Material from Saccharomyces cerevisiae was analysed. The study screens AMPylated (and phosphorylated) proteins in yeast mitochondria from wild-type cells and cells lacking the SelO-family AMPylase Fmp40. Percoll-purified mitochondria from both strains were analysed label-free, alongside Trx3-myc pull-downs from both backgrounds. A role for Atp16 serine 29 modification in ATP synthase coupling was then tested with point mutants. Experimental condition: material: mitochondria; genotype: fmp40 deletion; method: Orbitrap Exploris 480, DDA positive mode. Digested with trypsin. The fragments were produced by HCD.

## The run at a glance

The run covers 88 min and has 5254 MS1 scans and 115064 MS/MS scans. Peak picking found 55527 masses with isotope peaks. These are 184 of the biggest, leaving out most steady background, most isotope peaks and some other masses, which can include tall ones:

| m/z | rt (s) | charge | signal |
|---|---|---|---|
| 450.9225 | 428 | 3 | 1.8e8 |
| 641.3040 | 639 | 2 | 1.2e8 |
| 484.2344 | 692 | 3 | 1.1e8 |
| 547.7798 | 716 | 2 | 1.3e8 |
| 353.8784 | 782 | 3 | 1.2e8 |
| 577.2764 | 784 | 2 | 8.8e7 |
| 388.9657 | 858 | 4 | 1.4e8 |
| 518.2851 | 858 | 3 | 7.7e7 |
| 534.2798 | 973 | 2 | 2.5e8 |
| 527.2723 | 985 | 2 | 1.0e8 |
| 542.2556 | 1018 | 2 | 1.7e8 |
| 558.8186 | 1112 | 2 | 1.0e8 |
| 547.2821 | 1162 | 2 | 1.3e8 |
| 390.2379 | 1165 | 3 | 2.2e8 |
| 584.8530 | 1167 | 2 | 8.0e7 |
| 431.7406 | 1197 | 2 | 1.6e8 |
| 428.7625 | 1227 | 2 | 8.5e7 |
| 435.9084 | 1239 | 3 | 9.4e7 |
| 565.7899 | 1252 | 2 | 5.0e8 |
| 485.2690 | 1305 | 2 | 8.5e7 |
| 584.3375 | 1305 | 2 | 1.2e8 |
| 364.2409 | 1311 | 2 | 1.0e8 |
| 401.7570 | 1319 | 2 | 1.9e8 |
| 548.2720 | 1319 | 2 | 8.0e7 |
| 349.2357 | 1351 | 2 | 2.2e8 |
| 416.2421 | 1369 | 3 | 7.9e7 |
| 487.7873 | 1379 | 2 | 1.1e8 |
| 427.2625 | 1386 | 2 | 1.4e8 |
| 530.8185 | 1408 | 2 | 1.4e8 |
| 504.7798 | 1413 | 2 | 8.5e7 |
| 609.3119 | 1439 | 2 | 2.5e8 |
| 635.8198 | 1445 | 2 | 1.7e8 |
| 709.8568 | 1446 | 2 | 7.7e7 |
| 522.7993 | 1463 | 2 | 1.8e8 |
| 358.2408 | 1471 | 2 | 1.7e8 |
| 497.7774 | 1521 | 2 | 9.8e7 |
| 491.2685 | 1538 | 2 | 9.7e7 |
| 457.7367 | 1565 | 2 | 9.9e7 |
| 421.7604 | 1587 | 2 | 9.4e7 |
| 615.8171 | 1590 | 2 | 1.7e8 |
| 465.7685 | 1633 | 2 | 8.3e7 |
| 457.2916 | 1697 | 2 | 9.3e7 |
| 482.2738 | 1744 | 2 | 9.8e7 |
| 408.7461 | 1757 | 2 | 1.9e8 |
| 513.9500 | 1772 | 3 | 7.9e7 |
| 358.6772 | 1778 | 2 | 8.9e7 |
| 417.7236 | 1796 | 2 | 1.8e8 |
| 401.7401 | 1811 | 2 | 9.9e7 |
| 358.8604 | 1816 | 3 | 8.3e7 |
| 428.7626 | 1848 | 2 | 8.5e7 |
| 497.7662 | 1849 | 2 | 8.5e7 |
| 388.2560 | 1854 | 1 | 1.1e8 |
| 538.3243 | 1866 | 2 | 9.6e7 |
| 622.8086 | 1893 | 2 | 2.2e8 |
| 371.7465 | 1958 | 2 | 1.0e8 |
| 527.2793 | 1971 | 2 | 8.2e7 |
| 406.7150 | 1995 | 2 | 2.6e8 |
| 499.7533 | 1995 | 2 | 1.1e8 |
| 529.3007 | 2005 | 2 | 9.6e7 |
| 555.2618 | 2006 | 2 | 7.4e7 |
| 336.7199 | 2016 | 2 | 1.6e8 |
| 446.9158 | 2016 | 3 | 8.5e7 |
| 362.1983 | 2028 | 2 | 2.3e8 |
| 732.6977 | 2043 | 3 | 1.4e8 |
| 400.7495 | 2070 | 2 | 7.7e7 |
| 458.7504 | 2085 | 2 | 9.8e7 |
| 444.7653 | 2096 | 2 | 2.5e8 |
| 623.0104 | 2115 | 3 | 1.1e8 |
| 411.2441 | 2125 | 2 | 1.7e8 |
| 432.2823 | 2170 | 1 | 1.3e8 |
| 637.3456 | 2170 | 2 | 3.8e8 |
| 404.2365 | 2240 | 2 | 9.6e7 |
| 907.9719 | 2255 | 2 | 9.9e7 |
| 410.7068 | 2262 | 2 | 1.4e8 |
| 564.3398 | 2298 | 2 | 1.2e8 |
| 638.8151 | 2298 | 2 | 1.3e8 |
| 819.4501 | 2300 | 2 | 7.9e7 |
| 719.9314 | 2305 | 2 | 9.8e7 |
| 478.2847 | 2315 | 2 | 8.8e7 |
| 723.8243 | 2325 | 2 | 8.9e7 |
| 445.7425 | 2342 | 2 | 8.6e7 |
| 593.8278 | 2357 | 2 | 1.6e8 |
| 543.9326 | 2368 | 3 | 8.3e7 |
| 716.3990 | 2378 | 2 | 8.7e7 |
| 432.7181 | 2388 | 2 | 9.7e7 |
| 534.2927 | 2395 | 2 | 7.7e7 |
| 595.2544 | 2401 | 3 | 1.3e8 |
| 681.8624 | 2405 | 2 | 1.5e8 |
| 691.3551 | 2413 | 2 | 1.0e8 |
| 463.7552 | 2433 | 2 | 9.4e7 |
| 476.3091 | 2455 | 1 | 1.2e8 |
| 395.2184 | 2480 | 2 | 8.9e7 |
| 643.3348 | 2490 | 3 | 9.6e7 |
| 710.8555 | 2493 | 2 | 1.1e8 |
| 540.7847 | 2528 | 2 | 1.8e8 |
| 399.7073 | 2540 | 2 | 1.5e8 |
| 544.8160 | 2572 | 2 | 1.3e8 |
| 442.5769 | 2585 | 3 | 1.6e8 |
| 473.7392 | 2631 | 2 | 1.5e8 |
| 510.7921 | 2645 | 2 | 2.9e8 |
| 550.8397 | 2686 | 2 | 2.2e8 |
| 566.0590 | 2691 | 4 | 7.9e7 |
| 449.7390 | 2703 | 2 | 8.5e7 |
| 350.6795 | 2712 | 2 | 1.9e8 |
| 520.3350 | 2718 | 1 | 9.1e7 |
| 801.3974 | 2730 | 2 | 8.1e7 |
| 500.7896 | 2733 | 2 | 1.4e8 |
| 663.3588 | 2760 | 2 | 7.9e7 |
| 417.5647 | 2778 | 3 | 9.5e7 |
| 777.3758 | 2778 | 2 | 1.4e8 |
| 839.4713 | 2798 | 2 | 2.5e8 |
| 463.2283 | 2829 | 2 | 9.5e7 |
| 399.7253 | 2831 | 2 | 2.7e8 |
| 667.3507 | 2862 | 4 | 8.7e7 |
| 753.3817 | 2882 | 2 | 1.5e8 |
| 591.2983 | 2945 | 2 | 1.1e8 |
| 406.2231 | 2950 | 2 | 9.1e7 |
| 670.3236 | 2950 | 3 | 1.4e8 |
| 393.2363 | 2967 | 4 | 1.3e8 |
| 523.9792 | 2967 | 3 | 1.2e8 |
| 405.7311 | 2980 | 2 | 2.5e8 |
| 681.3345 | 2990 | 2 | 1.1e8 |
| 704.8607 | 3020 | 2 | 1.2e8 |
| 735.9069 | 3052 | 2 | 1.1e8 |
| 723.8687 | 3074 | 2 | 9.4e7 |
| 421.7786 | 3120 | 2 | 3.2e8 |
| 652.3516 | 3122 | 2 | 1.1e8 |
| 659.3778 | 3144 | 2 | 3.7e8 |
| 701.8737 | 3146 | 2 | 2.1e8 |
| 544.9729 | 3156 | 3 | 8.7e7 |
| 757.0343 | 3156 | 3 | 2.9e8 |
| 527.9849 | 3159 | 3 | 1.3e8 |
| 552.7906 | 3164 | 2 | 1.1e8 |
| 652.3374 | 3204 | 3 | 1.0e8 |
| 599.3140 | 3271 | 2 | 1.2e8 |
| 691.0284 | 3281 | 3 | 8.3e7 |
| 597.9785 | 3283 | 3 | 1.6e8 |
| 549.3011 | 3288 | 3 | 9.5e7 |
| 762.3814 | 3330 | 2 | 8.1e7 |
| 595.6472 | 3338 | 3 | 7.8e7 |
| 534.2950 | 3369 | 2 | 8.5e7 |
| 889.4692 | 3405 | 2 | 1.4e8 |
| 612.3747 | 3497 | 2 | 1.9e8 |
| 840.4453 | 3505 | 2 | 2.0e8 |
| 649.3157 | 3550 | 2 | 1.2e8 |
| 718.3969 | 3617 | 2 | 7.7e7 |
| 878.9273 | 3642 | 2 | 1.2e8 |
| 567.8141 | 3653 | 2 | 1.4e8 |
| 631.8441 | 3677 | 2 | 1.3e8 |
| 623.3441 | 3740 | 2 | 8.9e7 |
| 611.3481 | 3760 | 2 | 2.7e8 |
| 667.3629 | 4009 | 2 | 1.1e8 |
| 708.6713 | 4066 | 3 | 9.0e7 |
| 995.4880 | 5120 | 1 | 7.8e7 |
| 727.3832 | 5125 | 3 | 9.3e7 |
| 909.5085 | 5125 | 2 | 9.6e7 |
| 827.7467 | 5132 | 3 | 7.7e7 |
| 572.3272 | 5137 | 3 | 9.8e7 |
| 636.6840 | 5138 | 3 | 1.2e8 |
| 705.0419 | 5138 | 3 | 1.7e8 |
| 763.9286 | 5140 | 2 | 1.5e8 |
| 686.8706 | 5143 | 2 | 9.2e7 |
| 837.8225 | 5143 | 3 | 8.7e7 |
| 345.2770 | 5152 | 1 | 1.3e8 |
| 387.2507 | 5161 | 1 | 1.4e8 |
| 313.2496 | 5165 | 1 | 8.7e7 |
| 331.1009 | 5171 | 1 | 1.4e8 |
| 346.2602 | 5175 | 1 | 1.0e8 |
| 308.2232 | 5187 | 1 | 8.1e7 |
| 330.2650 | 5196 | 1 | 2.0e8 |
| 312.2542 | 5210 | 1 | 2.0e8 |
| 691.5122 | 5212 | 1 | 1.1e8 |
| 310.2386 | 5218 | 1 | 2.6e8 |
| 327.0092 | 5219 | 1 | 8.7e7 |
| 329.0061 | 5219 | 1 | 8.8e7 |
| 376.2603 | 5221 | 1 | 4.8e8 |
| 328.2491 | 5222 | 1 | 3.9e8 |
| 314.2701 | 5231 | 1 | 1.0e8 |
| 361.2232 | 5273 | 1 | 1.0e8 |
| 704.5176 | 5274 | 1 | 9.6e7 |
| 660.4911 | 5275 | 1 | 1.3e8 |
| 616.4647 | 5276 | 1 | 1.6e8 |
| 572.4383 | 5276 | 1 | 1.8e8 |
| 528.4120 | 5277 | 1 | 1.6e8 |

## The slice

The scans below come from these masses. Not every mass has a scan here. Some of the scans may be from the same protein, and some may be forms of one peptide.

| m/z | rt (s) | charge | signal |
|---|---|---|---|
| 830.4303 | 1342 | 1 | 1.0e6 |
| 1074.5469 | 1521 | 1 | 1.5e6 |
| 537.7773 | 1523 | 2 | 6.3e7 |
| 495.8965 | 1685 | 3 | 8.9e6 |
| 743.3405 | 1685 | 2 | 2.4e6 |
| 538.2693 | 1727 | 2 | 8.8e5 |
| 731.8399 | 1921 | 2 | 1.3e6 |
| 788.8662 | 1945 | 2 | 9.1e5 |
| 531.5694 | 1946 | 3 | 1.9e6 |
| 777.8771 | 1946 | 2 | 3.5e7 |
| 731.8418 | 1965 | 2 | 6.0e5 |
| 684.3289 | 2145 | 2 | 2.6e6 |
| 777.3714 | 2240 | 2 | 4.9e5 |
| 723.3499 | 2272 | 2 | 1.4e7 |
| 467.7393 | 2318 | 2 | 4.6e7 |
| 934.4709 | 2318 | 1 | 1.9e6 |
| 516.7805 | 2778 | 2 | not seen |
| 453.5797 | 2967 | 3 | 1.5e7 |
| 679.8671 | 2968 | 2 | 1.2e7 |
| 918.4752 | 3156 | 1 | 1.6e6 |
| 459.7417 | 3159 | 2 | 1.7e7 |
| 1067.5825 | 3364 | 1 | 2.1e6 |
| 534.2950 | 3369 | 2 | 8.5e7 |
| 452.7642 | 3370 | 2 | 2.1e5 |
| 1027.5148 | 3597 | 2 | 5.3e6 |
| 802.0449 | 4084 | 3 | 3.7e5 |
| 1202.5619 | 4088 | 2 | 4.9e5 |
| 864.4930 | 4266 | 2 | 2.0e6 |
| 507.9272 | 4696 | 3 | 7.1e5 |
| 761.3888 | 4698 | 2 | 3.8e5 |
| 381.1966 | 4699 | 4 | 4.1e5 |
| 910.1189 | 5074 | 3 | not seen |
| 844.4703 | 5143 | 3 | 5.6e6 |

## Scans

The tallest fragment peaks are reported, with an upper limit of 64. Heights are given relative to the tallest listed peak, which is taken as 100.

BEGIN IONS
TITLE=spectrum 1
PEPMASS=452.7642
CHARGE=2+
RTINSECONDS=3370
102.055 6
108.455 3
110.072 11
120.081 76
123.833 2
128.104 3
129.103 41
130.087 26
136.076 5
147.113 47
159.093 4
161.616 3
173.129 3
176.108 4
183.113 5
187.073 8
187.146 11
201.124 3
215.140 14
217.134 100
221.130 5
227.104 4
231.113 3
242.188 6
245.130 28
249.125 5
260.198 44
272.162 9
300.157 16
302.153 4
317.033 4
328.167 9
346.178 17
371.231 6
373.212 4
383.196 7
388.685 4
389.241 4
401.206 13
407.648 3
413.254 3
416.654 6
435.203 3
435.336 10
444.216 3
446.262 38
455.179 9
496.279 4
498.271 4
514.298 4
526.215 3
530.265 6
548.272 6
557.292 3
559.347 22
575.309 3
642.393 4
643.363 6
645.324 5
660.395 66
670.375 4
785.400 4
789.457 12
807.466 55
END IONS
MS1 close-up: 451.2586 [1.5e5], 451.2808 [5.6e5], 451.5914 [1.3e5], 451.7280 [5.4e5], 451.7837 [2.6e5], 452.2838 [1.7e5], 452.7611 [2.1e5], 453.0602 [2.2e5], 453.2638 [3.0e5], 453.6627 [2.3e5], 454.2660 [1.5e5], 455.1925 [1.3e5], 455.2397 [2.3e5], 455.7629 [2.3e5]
Top hit: PFTIGELK
ID confidence: confident
From: Glycerol-3-phosphate dehydrogenase, mitochondrial (GUT2, P32191)
Identified fragments: 217.134 is a2; 120.081 is immonium F; 660.395 is y6; 807.466 is y7; 147.113 is y1; 260.198 is y2; 129.103 is y1-18; 446.262 is y4; 245.130 is b2; 130.087 is y1-17; 559.347 is y5; 346.178 is b3; 300.157 is internal IGE; 215.140 is internal TI; 401.206 is internal TIGE; 789.457 is y7-18; 187.146 is internal TI-28; 272.162 is internal TIG; 328.167 is b3-18; 187.073 is internal GE; 371.231 is y3-18; 102.055 is immonium E; 242.188 is y2-18; 643.363 is y6-17; 645.324 is b6; 221.130 is internal FT-28; 249.125 is internal FT; 498.271 is b5-18; 389.241 is y3; 231.113 is internal FT-18

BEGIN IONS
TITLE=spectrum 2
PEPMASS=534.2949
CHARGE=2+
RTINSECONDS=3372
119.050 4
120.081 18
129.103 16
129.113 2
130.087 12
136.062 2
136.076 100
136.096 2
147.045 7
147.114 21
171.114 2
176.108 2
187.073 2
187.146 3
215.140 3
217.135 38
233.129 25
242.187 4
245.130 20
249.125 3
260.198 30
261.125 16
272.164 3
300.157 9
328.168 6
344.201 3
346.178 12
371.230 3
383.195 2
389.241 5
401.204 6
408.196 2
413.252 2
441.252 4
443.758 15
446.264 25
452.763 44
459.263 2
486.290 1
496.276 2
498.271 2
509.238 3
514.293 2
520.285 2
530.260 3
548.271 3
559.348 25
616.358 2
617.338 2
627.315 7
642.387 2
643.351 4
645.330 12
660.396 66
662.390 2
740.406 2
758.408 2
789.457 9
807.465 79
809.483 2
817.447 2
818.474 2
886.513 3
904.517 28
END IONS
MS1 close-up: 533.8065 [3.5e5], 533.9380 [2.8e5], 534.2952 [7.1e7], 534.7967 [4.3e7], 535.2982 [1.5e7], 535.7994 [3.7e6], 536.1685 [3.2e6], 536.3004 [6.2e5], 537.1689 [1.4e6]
Compared with scan 1, this peptide measures about 163.06 Da heavier. Recurring here: that scan's y1, y2, y3, y4, y5, y6 and y7. Shifted by that mass: that scan's b2 to 408.196 (b3 here), b3 to 509.238 (b4 here).
Top hit: YPFTIGELK
ID confidence: confident
From: Glycerol-3-phosphate dehydrogenase, mitochondrial (GUT2, P32191)
Identified fragments: 136.076 is immonium Y; 807.465 is y7; 660.396 is y6; 452.763 is y8^2; 217.135 is internal PF-28; 260.198 is y2; 904.517 is y8; 446.264 is y4; 233.129 is a2; 559.348 is y5; 147.114 is y1; 245.130 is internal PF; 120.081 is immonium F; 261.125 is b2; 129.103 is y1-18; 443.758 is y8-18^2; 346.178 is internal PFT; 645.330 is internal PFTIGE; 130.087 is y1-17; 789.457 is y7-18; 300.157 is internal IGE; 328.168 is internal PFT-18; 401.204 is internal TIGE; 389.241 is y3; 242.187 is y2-18; 249.125 is internal FT; 215.140 is internal TI; 187.146 is internal TI-28; 509.238 is b4; 371.230 is y3-18; 272.164 is internal TIG; 886.513 is y8-18; 459.263 is internal PFTI; 408.196 is b3; 642.387 is y6-18; 171.114 is internal IG; 187.073 is internal GE

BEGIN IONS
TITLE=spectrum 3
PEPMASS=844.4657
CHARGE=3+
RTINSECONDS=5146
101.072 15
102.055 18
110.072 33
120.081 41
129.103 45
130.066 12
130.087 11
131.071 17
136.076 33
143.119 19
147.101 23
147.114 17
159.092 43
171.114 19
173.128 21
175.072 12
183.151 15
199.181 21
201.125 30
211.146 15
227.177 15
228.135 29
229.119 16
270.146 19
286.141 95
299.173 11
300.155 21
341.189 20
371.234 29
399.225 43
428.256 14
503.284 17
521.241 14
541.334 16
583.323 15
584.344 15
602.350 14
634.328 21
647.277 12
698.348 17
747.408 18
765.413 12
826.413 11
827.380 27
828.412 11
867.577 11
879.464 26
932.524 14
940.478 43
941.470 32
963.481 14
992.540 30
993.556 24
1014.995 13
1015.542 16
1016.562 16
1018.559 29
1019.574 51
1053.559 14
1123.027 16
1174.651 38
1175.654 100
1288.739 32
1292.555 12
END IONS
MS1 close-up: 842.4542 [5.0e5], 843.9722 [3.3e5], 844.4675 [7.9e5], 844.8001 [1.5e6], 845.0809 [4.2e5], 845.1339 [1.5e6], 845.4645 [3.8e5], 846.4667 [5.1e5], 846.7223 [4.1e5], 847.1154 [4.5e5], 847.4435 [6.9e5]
Top hit: LNATLAITAVENGATVLNYVEVQK
ID confidence: probable
From: Glycerol-3-phosphate dehydrogenase, mitochondrial (GUT2, P32191)
Identified fragments: 1175.654 is y10-17; 129.103 is y1-18; 1174.651 is y10-18; 136.076 is immonium Y; 992.540 is y8; 228.135 is b2; 879.464 is y7; 300.155 is internal AVE; 747.408 is y6-18; 102.055 is immonium E; 503.284 is y4; 147.114 is y1; 584.344 is b6; 101.072 is immonium Q; 602.350 is y5; 765.413 is y6; 299.173 is b3; 130.087 is y1-17

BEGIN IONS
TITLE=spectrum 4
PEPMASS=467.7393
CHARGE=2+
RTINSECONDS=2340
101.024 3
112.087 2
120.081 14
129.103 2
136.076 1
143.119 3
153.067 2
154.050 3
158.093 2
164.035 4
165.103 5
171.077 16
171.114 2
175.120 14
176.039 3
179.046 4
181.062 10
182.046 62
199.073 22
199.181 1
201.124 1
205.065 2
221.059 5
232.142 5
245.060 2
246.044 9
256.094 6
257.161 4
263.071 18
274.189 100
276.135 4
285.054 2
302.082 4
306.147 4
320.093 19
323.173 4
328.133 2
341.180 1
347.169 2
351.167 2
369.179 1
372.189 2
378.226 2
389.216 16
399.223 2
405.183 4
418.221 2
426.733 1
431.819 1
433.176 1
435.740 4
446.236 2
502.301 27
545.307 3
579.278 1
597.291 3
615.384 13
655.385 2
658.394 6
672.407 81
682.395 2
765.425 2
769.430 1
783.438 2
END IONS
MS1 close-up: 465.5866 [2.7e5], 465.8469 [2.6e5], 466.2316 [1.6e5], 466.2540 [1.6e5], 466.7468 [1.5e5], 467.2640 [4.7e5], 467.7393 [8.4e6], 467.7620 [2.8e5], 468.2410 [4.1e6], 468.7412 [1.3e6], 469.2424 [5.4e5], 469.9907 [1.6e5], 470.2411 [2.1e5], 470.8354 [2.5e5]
Top hit: DM[+15.9949]GLLDVR
ID confidence: confident
From: Glycerol-3-phosphate dehydrogenase, mitochondrial (GUT2, P32191)
Identified fragments: 274.189 is y2; 672.407 is y6; 502.301 is y4; 199.073 is b2-64; 320.093 is b3; 263.071 is b2; 389.216 is y3; 175.120 is y1; 615.384 is y5; 256.094 is b3-64; 302.082 is b3-18; 435.740 is parent-64^2; 257.161 is y2-17; 405.183 is a4; 597.291 is b6-64; 143.119 is internal GL-28; 158.093 is y1-17; 171.114 is internal GL; 399.223 is internal GLLD; 655.385 is y6-17; 372.189 is y3-17; 205.065 is internal M[+15.9949]G; 245.060 is b2-18; 112.087 is immonium R-17; 433.176 is b4; 369.179 is b4-64

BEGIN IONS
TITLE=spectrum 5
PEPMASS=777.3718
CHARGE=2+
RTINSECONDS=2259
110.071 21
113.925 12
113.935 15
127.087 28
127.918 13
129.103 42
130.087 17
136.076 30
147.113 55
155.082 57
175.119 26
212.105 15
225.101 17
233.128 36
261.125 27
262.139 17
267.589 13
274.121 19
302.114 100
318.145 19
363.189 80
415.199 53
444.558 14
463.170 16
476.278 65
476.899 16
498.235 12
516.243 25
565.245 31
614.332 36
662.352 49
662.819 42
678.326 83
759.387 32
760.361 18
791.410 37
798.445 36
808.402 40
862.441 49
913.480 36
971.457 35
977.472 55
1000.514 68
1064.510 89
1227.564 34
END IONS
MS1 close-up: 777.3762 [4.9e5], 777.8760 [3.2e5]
Top hit: ATGPYSDAILQM[+15.9949]DR
ID confidence: confident
From: Glycerol-3-phosphate dehydrogenase, mitochondrial (GUT2, P32191)
Identified fragments: 1064.510 is y9; 678.326 is y5; 1000.514 is y9-64; 155.082 is b2-18; 977.472 is y8; 862.441 is y7; 662.819 is y11^2; 791.410 is y6; 798.445 is y7-64; 913.480 is y8-64; 1227.564 is y10; 565.245 is y4; 136.076 is immonium Y; 175.119 is y1; 318.145 is internal GPY; 212.105 is b3-18

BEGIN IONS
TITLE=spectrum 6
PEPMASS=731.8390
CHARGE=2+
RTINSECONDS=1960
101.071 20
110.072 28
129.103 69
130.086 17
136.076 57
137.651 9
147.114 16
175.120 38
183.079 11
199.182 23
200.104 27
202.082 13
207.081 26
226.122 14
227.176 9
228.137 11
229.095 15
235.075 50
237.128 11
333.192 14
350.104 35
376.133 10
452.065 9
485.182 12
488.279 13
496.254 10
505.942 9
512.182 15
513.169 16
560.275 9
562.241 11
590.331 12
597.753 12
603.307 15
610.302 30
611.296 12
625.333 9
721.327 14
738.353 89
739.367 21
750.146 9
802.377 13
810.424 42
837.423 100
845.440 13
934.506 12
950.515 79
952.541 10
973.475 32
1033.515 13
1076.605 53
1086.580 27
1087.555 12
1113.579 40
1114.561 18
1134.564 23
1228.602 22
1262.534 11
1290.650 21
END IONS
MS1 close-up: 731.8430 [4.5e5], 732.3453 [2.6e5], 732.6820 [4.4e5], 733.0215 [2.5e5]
Top hit: M[+15.9949]SN[+0.9840]YLVQNYGTR
ID confidence: confident
From: Glycerol-3-phosphate dehydrogenase, mitochondrial (GUT2, P32191)
Identified fragments: 837.423 is y7; 738.353 is y6; 950.515 is y8; 136.076 is immonium Y; 235.075 is b2; 1113.579 is y9; 175.120 is y1; 350.104 is b3; 610.302 is y5; 207.081 is a2; 1228.602 is y10; 101.071 is immonium Q; 513.169 is b4; 333.192 is y3; 721.327 is y6-17; 228.137 is internal VQ; 496.254 is y4

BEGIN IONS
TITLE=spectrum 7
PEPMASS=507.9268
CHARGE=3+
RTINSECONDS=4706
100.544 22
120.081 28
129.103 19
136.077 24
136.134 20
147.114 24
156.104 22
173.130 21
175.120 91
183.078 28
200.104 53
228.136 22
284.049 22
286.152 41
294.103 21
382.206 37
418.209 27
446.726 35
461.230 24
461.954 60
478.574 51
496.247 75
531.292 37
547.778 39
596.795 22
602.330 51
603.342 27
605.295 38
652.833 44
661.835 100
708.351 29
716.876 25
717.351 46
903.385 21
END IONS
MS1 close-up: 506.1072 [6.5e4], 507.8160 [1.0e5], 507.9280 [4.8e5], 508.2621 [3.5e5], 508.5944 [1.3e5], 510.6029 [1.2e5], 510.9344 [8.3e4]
Top hit: AQLDLVIEALNER plus a calcium ion in place of two protons (+37.947 Da), site not determined
ID confidence: probable
From: Glycerol-3-phosphate dehydrogenase, mitochondrial (GUT2, P32191)
Identified fragments: 661.835 is y11^2; 175.120 is y1; 200.104 is b2; 602.330 is y5; 717.351 is y12-17^2; 652.833 is y11-18^2; 286.152 is y2-18; 547.778 is y9^2; 605.295 is y10^2; 531.292 is y4; 183.078 is b2-17; 418.209 is y3; 228.136 is internal LN

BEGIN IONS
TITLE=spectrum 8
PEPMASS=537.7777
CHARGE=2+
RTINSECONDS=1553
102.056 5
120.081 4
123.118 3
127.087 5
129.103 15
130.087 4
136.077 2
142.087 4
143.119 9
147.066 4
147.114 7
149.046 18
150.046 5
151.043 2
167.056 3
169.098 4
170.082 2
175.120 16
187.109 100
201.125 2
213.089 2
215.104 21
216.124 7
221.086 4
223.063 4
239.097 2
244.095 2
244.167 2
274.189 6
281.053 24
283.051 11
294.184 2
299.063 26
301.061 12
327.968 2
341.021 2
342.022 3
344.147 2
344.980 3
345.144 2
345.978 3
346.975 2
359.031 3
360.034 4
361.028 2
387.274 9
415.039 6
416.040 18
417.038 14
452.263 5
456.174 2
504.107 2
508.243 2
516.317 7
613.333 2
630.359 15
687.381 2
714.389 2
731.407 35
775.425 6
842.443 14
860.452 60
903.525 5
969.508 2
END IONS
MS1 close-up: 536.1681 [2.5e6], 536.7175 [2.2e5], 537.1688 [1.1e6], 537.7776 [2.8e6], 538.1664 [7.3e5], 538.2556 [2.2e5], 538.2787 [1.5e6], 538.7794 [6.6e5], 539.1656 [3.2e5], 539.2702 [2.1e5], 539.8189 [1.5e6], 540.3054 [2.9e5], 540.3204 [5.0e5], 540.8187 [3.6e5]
Top hit: DVETNELVR
ID confidence: confident
From: Glycerol-3-phosphate dehydrogenase, mitochondrial (GUT2, P32191)
Identified fragments: 187.109 is a2; 860.452 is y7; 731.407 is y6; 215.104 is b2; 175.120 is y1; 630.359 is y5; 842.443 is y7-18; 387.274 is y3; 516.317 is y4; 274.189 is y2; 102.056 is immonium E; 244.095 is internal NE; 345.144 is internal ETN; 344.147 is b3; 613.333 is y5-17

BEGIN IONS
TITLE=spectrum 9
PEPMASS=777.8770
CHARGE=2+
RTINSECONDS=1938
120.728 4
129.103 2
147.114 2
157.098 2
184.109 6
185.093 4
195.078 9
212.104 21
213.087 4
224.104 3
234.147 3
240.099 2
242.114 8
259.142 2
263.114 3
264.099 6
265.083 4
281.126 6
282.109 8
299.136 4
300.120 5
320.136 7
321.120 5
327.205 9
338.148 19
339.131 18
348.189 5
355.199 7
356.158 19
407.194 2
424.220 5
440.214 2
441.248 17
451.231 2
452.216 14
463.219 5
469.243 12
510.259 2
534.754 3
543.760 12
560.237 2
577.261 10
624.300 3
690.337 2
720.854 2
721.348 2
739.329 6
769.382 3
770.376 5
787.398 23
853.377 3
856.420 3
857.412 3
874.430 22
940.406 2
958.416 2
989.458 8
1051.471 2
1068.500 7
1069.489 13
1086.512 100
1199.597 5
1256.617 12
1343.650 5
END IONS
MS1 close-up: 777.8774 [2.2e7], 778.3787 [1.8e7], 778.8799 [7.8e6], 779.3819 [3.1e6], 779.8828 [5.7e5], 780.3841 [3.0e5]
Top hit: NPSGLPDSPLNDNSK
ID confidence: confident
From: Glycerol-3-phosphate dehydrogenase, mitochondrial (GUT2, P32191)
Identified fragments: 1086.512 is y10; 787.398 is y7; 874.430 is y8; 212.104 is b2; 356.158 is b4; 338.148 is b4-18; 339.131 is b4-17; 441.248 is a5; 452.216 is b5-17; 1069.489 is y10-17; 543.760 is y10^2; 469.243 is b5; 1256.617 is y12; 577.261 is y5; 195.078 is b2-17; 989.458 is y9; 242.114 is internal PSG; 282.109 is b3-17; 1068.500 is y10-18; 355.199 is internal PSGL; 184.109 is a2; 281.126 is b3-18; 463.219 is y4; 348.189 is y3; 1343.650 is y13; 300.120 is internal PDS; 1199.597 is y11; 770.376 is y7-17; 185.093 is internal PS; 213.087 is internal PD; 299.136 is b3; 224.104 is internal PSG-18; 769.382 is y7-18; 234.147 is y2; 857.412 is y8-17; 534.754 is y10-18^2; 624.300 is internal PDSPLN; 856.420 is y8-18; 440.214 is internal PLND; 451.231 is b5-18; 560.237 is y5-17; 720.854 is y14^2; 510.259 is internal PDSPL; 157.098 is internal PS-28; 129.103 is y1-18; 147.114 is y1

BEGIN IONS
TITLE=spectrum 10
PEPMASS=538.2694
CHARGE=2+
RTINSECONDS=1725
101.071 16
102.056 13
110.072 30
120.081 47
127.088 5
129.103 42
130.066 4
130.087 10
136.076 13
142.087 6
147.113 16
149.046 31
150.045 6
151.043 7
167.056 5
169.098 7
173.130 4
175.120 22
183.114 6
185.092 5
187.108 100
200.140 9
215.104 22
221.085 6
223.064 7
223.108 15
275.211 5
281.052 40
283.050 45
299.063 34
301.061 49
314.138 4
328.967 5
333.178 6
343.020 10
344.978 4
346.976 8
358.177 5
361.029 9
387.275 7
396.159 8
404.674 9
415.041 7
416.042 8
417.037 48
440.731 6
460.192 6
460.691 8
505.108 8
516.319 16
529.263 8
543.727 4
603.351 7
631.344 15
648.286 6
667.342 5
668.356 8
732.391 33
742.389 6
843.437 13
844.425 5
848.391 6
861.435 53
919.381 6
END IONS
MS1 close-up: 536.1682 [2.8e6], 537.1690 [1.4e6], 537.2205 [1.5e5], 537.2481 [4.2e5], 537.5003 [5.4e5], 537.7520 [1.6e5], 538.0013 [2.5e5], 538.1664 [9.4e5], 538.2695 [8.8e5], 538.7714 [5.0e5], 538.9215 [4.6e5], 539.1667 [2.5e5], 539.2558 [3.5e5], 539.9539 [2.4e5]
Compared with scan 8, this peptide measures about 0.98 Da heavier. Shared peaks include scan 8's b2, y1, y3 and y4. Moved by the same mass: scan 8's y5 to 631.344, y6 to 732.391, y7 to 861.435.
Top hit: DVETN[+0.9840]ELVR
ID confidence: confident
From: Glycerol-3-phosphate dehydrogenase, mitochondrial (GUT2, P32191)
Identified fragments: 187.108 is a2; 861.435 is y7; 732.391 is y6; 215.104 is b2; 175.120 is y1; 516.319 is y4; 631.344 is y5; 102.056 is immonium E; 529.263 is parent-18^2; 387.275 is y3

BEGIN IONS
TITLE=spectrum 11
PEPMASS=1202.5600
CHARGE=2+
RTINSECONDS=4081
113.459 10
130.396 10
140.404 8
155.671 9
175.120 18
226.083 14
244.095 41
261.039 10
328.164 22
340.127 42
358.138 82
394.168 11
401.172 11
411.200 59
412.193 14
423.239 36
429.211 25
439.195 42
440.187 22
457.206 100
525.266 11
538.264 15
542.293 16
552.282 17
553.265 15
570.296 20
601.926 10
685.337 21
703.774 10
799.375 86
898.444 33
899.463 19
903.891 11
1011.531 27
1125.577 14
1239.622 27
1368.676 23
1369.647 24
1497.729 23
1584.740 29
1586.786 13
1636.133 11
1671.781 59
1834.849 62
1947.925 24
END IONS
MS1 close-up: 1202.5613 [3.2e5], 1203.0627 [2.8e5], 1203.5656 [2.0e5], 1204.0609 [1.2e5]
Top hit: ENNVIYSSEENNLVNFDTFR
ID confidence: confident
From: Glycerol-3-phosphate dehydrogenase, mitochondrial (GUT2, P32191)
Identified fragments: 457.206 is b4; 799.375 is y6; 358.138 is b3; 1834.849 is y15; 1671.781 is y14; 340.127 is b3-18; 439.195 is b4-18; 244.095 is b2; 423.239 is y3; 898.444 is y7; 1584.740 is y13; 1011.531 is y8; 1239.622 is y10; 429.211 is a4; 1947.925 is y16; 1368.676 is y11; 1497.729 is y12; 440.187 is b4-17; 328.164 is internal NNV; 685.337 is y5; 570.296 is b5; 175.120 is y1; 552.282 is b5-18; 553.265 is b5-17; 538.264 is y4; 1125.577 is y9; 226.083 is b2-18

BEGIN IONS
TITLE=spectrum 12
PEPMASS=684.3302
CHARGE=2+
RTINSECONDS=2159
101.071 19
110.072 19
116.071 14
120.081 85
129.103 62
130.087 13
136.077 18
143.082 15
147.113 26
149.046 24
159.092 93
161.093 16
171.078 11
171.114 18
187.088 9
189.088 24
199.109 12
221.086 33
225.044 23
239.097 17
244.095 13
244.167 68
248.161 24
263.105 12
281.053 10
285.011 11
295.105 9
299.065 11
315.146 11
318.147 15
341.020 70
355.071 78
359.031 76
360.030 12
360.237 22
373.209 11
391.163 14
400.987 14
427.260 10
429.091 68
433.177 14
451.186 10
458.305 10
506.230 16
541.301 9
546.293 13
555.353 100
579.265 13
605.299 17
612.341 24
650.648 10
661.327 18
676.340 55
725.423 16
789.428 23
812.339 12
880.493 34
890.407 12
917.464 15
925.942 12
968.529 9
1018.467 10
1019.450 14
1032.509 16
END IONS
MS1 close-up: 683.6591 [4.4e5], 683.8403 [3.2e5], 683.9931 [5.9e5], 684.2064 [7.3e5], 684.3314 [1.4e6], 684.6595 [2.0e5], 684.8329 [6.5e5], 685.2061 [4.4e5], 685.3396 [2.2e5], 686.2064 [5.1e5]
Top hit: STFN[+0.9840]QIAVM[+15.9949]DPK
ID confidence: confident
From: Glycerol-3-phosphate dehydrogenase, mitochondrial (GUT2, P32191)
Identified fragments: 120.081 is immonium F; 244.167 is y2; 129.103 is y1-18; 676.340 is y6; 147.113 is y1; 189.088 is b2; 612.341 is y6-64; 789.428 is y7; 101.071 is immonium Q; 605.299 is y5; 1032.509 is y9; 725.423 is y7-64; 161.093 is a2; 506.230 is y4; 318.147 is b3-18; 391.163 is internal FN[+0.9840]Q; 433.177 is b4-18; 130.087 is y1-17; 171.078 is b2-18; 451.186 is b4; 541.301 is y5-64

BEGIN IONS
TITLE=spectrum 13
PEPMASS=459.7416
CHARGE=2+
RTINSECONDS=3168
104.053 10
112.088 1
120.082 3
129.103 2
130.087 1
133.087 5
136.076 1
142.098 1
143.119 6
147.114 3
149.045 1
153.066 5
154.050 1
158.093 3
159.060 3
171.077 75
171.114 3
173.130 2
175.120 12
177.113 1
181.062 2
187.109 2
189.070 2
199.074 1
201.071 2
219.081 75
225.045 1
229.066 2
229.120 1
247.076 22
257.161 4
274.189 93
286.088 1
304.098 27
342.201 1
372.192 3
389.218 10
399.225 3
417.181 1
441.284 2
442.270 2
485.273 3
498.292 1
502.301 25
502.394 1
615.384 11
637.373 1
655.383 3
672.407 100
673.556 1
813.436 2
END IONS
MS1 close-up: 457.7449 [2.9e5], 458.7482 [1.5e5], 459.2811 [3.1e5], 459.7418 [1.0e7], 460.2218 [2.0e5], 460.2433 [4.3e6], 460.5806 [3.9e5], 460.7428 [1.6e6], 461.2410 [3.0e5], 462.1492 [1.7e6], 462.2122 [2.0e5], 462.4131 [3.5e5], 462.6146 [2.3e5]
Relative to scan 4, the neutral mass is about 16.00 Da lighter. Recurring here: that scan's y1, y2, y3, y4, y5 and y6. Moved by the same mass: scan 4's b2 to 247.076, b3 to 304.098, b4 to 417.181.
Top hit: DMGLLDVR
ID confidence: confident
From: Glycerol-3-phosphate dehydrogenase, mitochondrial (GUT2, P32191)
Identified fragments: 672.407 is y6; 274.189 is y2; 219.081 is a2; 304.098 is b3; 502.301 is y4; 247.076 is b2; 175.120 is y1; 615.384 is y5; 389.218 is y3; 104.053 is immonium M; 143.119 is internal GL-28; 257.161 is y2-17; 171.114 is internal GL; 372.192 is y3-17; 399.225 is internal GLLD; 655.383 is y6-17; 158.093 is y1-17; 485.273 is y4-17; 229.066 is b2-18; 189.070 is internal MG; 417.181 is b4; 286.088 is b3-18; 229.120 is internal LD; 112.088 is immonium R-17

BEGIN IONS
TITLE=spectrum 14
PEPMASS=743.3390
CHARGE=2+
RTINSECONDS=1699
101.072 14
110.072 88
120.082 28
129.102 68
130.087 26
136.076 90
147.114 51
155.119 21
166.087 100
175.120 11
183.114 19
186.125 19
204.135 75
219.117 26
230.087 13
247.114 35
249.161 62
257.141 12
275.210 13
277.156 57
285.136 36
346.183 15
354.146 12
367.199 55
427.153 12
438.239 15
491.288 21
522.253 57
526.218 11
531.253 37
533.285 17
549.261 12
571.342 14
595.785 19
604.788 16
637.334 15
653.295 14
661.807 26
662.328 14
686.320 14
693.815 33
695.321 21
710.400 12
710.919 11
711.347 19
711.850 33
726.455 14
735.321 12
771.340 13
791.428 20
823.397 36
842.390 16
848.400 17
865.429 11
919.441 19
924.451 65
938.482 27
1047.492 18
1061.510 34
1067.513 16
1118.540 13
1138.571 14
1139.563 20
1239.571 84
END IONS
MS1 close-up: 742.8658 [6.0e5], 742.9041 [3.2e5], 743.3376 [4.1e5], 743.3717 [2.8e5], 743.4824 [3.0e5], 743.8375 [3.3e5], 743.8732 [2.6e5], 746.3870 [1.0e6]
Top hit: VM[+15.9949]GDEFNWSEKK
ID confidence: confident
From: Glycerol-3-phosphate dehydrogenase, mitochondrial (GUT2, P32191)
Identified fragments: 1239.571 is y10; 129.102 is y1-18; 147.114 is y1; 247.114 is b2; 693.815 is y11^2; 120.082 is immonium F; 938.482 is y7; 661.807 is y11-64^2; 219.117 is a2; 130.087 is y1-17; 491.288 is y4; 183.114 is b2-64; 711.347 is parent-64^2; 1067.513 is y8; 275.210 is y2

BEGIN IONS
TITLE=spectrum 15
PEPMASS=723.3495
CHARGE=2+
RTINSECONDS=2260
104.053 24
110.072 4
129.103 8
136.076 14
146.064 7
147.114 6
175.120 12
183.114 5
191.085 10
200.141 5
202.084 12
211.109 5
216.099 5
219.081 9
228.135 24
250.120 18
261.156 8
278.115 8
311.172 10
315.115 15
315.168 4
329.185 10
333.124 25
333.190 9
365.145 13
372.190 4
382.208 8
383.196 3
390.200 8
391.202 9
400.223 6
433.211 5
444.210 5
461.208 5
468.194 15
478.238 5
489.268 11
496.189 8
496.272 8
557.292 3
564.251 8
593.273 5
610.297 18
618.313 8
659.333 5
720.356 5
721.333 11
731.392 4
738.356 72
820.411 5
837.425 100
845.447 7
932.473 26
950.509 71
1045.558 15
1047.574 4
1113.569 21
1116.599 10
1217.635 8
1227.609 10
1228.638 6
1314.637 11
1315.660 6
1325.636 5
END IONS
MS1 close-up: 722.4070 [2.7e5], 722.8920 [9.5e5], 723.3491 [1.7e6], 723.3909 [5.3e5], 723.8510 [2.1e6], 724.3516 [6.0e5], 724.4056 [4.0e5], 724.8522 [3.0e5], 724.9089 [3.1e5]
Relative to scan 6, this peptide measures about 16.98 Da lighter. Shared peaks include scan 6's y1, y3, y5, y6, y7, y8 and y9. Shifted by that mass: that scan's b3 to 333.124, b4 to 496.189.
Top hit: MSNYLVQNYGTR
ID confidence: confident
From: Glycerol-3-phosphate dehydrogenase, mitochondrial (GUT2, P32191)
Identified fragments: 837.425 is y7; 738.356 is y6; 950.509 is y8; 333.124 is b3; 228.135 is internal VQ; 104.053 is immonium M; 1113.569 is y9; 610.297 is y5; 250.120 is internal NY-28; 315.115 is b3-18; 468.194 is a4; 136.076 is immonium Y; 365.145 is internal SNY; 175.120 is y1; 202.084 is internal SN; 721.333 is y6-17; 191.085 is a2; 1227.609 is y10; 333.190 is y3; 391.202 is internal NYL; 219.081 is b2; 496.189 is b4; 278.115 is internal NY; 593.273 is y5-17; 200.141 is internal VQ-28; 557.292 is y9^2

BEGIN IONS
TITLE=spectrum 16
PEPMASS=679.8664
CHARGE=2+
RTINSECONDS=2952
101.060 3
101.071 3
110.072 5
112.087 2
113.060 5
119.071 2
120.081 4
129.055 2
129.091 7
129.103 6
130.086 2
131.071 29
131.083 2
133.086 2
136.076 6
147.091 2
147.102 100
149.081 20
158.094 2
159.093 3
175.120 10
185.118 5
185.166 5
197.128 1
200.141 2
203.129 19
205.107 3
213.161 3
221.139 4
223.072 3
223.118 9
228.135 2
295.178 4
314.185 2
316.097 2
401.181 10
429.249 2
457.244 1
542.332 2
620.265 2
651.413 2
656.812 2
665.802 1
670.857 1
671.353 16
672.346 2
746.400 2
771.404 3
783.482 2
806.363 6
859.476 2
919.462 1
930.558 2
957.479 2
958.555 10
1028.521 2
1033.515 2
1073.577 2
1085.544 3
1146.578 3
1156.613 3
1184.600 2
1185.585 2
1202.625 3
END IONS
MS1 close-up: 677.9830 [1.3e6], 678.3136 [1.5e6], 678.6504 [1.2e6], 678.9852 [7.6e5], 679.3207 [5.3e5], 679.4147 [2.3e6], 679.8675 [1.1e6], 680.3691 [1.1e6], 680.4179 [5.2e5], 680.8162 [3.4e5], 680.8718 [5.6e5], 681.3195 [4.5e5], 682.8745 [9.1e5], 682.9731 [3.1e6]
Top hit: REDVLSAWAGVR
ID confidence: confident
From: Glycerol-3-phosphate dehydrogenase, mitochondrial (GUT2, P32191)
Identified fragments: 671.353 is parent-17^2; 401.181 is b3; 175.120 is y1; 958.555 is y9; 771.404 is b7; 159.093 is immonium W; 1202.625 is y11; 1156.613 is a11; 1085.544 is b10; 746.400 is y7; 1073.577 is y10; 228.135 is internal AGV; 859.476 is y8; 957.479 is b8; 1185.585 is y11-17; 1028.521 is b9; 1184.600 is b11; 158.094 is y1-17; 112.087 is immonium R-17; 314.185 is y3-17; 670.857 is parent-18^2

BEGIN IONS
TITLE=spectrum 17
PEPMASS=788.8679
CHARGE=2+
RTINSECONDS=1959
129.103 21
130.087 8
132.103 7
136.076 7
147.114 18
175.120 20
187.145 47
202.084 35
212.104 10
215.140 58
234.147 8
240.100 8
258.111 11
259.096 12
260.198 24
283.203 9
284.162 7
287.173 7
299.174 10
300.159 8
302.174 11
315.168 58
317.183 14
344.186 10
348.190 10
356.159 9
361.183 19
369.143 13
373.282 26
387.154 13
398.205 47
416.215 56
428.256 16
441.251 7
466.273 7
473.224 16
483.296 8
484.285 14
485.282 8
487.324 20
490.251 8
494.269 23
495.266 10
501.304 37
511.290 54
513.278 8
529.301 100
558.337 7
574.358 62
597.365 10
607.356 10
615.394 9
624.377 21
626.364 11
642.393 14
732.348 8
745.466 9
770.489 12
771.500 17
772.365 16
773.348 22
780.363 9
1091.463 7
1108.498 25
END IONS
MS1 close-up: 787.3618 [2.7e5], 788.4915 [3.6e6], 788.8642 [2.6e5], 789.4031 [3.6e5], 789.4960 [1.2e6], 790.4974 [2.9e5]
Top hit: NPSGLPDSPLNDNSK plus a sodium ion in place of a proton (+21.982 Da), site not determined
ID confidence: possible
From: Glycerol-3-phosphate dehydrogenase, mitochondrial (GUT2, P32191), if the peptide is right
Identified fragments: 1108.498 is y10; 129.103 is y1-18; 147.114 is y1; 212.104 is b2; 348.190 is y3; 780.363 is parent-17^2; 356.159 is b4; 130.087 is y1-17; 234.147 is y2; 1091.463 is y10-17

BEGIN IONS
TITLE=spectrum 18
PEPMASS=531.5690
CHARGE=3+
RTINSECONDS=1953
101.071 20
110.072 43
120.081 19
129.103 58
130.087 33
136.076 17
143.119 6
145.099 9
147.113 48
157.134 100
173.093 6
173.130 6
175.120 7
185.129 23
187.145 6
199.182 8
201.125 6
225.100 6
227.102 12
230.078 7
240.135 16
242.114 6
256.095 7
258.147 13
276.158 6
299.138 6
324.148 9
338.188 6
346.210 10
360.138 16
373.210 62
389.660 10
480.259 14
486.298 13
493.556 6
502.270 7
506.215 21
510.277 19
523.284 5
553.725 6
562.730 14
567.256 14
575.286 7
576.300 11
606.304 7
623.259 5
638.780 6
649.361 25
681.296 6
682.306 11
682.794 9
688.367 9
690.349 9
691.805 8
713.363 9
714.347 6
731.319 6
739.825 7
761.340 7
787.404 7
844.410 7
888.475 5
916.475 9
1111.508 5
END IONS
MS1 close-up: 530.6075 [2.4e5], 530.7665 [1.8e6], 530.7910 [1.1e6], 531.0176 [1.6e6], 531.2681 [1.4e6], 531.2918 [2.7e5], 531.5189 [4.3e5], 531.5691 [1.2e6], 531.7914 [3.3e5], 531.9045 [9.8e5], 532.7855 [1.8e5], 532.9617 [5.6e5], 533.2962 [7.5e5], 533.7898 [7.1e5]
Top hit: NPSGLPDSPLNDNSK and a calcium ion in place of two protons (+37.947 Da), position not fixed by the fragments
ID confidence: possible
From: Glycerol-3-phosphate dehydrogenase, mitochondrial (GUT2, P32191), if the peptide is right
Identified fragments: 129.103 is y1-18; 147.113 is y1; 130.087 is y1-17; 562.730 is y10^2; 682.306 is y13-18^2; 682.794 is y13-17^2; 690.349 is y6; 739.825 is y14^2; 787.404 is y7; 553.725 is y10-18^2; 299.138 is b3; 638.780 is y12-18^2; 731.319 is y14-17^2; 493.556 is y14^3

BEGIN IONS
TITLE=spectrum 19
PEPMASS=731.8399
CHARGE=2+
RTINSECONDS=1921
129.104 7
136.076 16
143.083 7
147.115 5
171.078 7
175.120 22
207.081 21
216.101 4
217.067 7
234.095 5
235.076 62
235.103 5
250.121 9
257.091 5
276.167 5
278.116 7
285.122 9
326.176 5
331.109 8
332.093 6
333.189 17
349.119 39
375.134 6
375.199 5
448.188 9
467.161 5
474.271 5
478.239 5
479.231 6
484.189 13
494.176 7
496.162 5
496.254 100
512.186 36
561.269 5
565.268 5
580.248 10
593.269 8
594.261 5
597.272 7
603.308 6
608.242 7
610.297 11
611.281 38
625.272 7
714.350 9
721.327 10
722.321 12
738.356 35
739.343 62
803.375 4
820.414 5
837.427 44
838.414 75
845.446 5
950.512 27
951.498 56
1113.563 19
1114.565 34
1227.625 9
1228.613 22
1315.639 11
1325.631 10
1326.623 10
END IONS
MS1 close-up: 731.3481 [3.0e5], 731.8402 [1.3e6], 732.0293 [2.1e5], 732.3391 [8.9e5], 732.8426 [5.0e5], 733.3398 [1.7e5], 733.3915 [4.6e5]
Same precursor as scan 6. A modification may sit on another residue here, which would move the fragments between the two sites. Shared peaks include that scan's b2, y1, y3, y4 and y10.
Top hit: M[+15.9949]SNYLVQN[+0.9840]YGTR
ID confidence: confident
From: Glycerol-3-phosphate dehydrogenase, mitochondrial (GUT2, P32191)
Identified fragments: 496.254 is y4; 838.414 is y7; 739.343 is y6; 235.076 is b2; 951.498 is y8; 349.119 is b3; 611.281 is y5; 512.186 is b4; 1114.565 is y9; 175.120 is y1; 1228.613 is y10; 207.081 is a2; 333.189 is y3; 136.076 is immonium Y; 484.189 is a4; 722.321 is y6-17; 1315.639 is y11; 721.327 is y6-18; 250.121 is internal NY-28; 448.188 is b4-64; 285.122 is b3-64; 593.269 is y5-18; 331.109 is b3-18; 608.242 is b5-17; 217.067 is b2-18; 278.116 is internal NY; 171.078 is b2-64; 625.272 is b5; 494.176 is b4-18; 597.272 is a5; 479.231 is y4-17; 332.093 is b3-17; 276.167 is y2; 820.414 is y7-18; 594.261 is y5-17; 478.239 is y4-18; 561.269 is b5-64

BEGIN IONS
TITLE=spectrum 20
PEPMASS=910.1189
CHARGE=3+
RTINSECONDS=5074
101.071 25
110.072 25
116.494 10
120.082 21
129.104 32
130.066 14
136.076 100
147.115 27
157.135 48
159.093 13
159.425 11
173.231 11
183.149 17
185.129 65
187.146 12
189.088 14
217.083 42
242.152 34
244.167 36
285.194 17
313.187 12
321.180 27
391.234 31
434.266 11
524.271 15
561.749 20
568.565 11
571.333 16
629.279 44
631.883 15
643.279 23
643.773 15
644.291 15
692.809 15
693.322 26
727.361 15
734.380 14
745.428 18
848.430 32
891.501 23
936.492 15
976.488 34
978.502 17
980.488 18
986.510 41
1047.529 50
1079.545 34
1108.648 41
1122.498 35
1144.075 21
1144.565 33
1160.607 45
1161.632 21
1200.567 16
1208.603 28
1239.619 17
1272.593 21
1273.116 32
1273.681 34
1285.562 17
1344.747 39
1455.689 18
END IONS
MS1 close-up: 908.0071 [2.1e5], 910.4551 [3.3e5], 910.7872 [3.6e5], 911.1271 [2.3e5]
Top hit: unknown

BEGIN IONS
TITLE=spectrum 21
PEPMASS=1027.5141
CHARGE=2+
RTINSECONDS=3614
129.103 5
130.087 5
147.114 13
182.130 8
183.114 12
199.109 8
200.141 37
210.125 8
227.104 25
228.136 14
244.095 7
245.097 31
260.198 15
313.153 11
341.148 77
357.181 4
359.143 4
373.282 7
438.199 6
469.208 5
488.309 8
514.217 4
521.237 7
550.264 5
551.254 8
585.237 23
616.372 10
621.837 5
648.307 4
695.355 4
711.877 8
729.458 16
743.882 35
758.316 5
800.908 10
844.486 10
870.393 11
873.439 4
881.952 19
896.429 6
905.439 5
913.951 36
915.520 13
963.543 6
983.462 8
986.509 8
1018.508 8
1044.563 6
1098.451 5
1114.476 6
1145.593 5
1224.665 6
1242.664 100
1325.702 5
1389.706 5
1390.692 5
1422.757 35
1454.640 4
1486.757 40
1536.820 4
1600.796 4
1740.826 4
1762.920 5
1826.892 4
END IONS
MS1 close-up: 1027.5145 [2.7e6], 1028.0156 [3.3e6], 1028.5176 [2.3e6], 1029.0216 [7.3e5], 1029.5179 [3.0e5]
Top hit: QVPENPM[+15.9949]PTEADIQDILK
ID confidence: confident
From: Glycerol-3-phosphate dehydrogenase, mitochondrial (GUT2, P32191)
Identified fragments: 1242.664 is y11; 341.148 is internal PEN; 1486.757 is y13; 200.141 is a2; 913.951 is y16^2; 743.882 is y13^2; 1422.757 is y13-64; 245.097 is internal PM[+15.9949]; 227.104 is internal PE; 585.237 is internal PENPM[+15.9949]; 881.952 is y16-64^2; 729.458 is y6; 260.198 is y2; 228.136 is b2; 147.114 is y1; 915.520 is y8; 800.908 is y14^2; 616.372 is y5; 844.486 is y7; 210.125 is b2-18; 488.309 is y4; 199.109 is internal PT; 711.877 is y13-64^2; 551.254 is b5-17; 1018.508 is parent-18^2; 244.095 is internal EN; 373.282 is y3; 438.199 is internal PENP; 1044.563 is y9; 1224.665 is y11-18; 621.837 is y11^2; 129.103 is y1-18; 1389.706 is y12; 130.087 is y1-17; 905.439 is y16-17^2; 1325.702 is y12-64; 550.264 is b5-18; 1826.892 is y16; 695.355 is y12^2; 359.143 is internal NPM[+15.9949]; 1600.796 is y14; 357.181 is internal DIQ; 514.217 is internal PTEAD; 648.307 is b6-17

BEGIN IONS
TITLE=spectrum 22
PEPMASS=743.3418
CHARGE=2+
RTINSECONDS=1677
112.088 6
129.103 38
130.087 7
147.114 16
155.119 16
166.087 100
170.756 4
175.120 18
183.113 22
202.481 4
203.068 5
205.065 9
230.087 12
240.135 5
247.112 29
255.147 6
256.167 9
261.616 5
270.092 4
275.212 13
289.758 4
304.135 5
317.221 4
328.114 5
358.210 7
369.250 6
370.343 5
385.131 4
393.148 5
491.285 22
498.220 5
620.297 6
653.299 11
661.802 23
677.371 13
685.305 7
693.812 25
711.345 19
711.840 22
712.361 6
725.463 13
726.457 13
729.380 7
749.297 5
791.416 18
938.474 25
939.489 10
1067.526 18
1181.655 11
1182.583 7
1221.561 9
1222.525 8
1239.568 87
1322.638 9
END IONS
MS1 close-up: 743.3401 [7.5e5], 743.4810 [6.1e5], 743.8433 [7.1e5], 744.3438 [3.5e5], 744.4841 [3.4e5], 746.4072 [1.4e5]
Same precursor as scan 14 and at about the same time. The peaks in common include scan 14's b2, y1, y2, y4, y7, y8, y10 and y11^2.
Top hit: VM[+15.9949]GDEFNWSEKK
ID confidence: confident
From: Glycerol-3-phosphate dehydrogenase, mitochondrial (GUT2, P32191)
Identified fragments: 1239.568 is y10; 129.103 is y1-18; 247.112 is b2; 693.812 is y11^2; 938.474 is y7; 183.113 is b2-64; 711.840 is parent-64^2 M+1; 491.285 is y4; 711.345 is parent-64^2; 791.416 is y6; 1067.526 is y8; 147.114 is y1; 275.212 is y2; 677.371 is y5; 1221.561 is y10-18; 1222.525 is y10-17; 685.305 is y11-17^2; 130.087 is y1-17; 620.297 is y10^2; 240.135 is b3-64; 304.135 is b3

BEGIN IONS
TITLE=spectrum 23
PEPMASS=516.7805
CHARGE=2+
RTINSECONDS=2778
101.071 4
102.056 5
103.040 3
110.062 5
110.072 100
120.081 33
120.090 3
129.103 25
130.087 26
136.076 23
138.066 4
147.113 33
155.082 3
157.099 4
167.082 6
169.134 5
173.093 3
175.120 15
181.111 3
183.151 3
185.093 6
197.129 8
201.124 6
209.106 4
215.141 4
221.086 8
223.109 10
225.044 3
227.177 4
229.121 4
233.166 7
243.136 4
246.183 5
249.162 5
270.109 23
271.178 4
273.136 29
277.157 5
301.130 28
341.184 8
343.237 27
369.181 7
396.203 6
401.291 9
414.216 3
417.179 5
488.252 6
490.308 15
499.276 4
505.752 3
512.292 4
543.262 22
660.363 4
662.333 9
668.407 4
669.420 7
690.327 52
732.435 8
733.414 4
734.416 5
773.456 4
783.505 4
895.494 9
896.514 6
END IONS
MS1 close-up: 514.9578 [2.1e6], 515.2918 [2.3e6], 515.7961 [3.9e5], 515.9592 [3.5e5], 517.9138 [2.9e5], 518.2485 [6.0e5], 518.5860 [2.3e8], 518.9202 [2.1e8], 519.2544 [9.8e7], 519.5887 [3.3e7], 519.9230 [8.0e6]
Top hit: HYIEFPVK
ID confidence: confident
From: Glycerol-3-phosphate dehydrogenase, mitochondrial (GUT2, P32191)
Identified fragments: 110.072 is immonium H; 690.327 is b5; 120.081 is immonium F; 147.113 is y1; 273.136 is a2; 301.130 is b2; 343.237 is y3; 130.087 is y1-17; 129.103 is y1-18; 136.076 is immonium Y; 543.262 is b4; 490.308 is y4; 662.333 is a5; 895.494 is y7; 732.435 is y6; 197.129 is internal PV; 396.203 is b3-18; 246.183 is y2; 169.134 is internal PV-28; 102.056 is immonium E; 249.162 is internal YI-28; 277.157 is internal YI; 243.136 is internal IE; 215.141 is internal IE-28; 414.216 is b3

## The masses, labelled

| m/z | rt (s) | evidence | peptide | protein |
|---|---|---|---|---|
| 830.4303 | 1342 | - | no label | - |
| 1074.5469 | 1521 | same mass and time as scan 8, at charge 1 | DVETNELVR | GUT2 |
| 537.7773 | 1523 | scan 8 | DVETNELVR | GUT2 |
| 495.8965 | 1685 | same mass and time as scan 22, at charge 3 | VM[+15.9949]GDEFNWSEKK | GUT2 |
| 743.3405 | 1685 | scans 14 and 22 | VM[+15.9949]GDEFNWSEKK | GUT2 |
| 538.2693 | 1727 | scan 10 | DVETN[+0.9840]ELVR | GUT2 |
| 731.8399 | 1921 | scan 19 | M[+15.9949]SNYLVQN[+0.9840]YGTR | GUT2 |
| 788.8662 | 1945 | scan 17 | NPSGLPDSPLNDNSK plus a sodium ion in place of a proton (+21.982 Da), site not determined (only a guess) | GUT2, if the peptide is right |
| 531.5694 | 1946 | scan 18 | NPSGLPDSPLNDNSK, carrying a calcium ion in place of two protons (+37.947 Da) at an undetermined site (only a guess) | GUT2, if the peptide is right |
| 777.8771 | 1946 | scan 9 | NPSGLPDSPLNDNSK | GUT2 |
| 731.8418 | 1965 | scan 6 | M[+15.9949]SN[+0.9840]YLVQNYGTR | GUT2 |
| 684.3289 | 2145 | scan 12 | STFN[+0.9840]QIAVM[+15.9949]DPK | GUT2 |
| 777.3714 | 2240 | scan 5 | ATGPYSDAILQM[+15.9949]DR | GUT2 |
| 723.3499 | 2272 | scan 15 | MSNYLVQNYGTR | GUT2 |
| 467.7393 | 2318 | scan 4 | DM[+15.9949]GLLDVR | GUT2 |
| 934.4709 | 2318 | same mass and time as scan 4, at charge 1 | DM[+15.9949]GLLDVR | GUT2 |
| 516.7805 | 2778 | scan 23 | HYIEFPVK | GUT2 |
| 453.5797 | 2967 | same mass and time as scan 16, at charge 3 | REDVLSAWAGVR | GUT2 |
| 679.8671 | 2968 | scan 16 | REDVLSAWAGVR | GUT2 |
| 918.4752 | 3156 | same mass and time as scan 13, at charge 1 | DMGLLDVR | GUT2 |
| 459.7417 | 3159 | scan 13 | DMGLLDVR | GUT2 |
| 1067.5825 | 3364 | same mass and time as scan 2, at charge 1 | YPFTIGELK | GUT2 |
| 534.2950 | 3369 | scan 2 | YPFTIGELK | GUT2 |
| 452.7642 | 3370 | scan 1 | PFTIGELK | GUT2 |
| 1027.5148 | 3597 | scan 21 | QVPENPM[+15.9949]PTEADIQDILK | GUT2 |
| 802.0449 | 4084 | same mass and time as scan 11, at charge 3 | ENNVIYSSEENNLVNFDTFR | GUT2 |
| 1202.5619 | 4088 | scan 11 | ENNVIYSSEENNLVNFDTFR | GUT2 |
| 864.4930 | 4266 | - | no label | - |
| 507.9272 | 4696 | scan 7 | AQLDLVIEALNER with a calcium ion in place of two protons (+37.947 Da) (unlocalised) | GUT2 |
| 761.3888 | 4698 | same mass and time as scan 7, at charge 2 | AQLDLVIEALNER, carrying a calcium ion in place of two protons (+37.947 Da) at an undetermined site | GUT2 |
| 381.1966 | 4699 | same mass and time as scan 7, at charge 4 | AQLDLVIEALNER plus a calcium ion in place of two protons (+37.947 Da), site not determined | GUT2 |
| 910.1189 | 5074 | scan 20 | no label | - |
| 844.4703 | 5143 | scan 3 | LNATLAITAVENGATVLNYVEVQK | GUT2 |

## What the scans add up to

- Scans 1, 2, 3, 4, 5, 6, 7, 8, 9, 10, 11, 12, 13, 14, 15, 16, 19, 21, 22 and 23: 15 peptides of Glycerol-3-phosphate dehydrogenase, mitochondrial (GUT2, P32191). These scans cover residues 130-142, 226-249, 266-274, 283-311, 314-325, 345-352, 379-396, 400-419, 519-530, 554-582 and 621-632 of its 649 residues. Scans 17 and 18 may belong here too.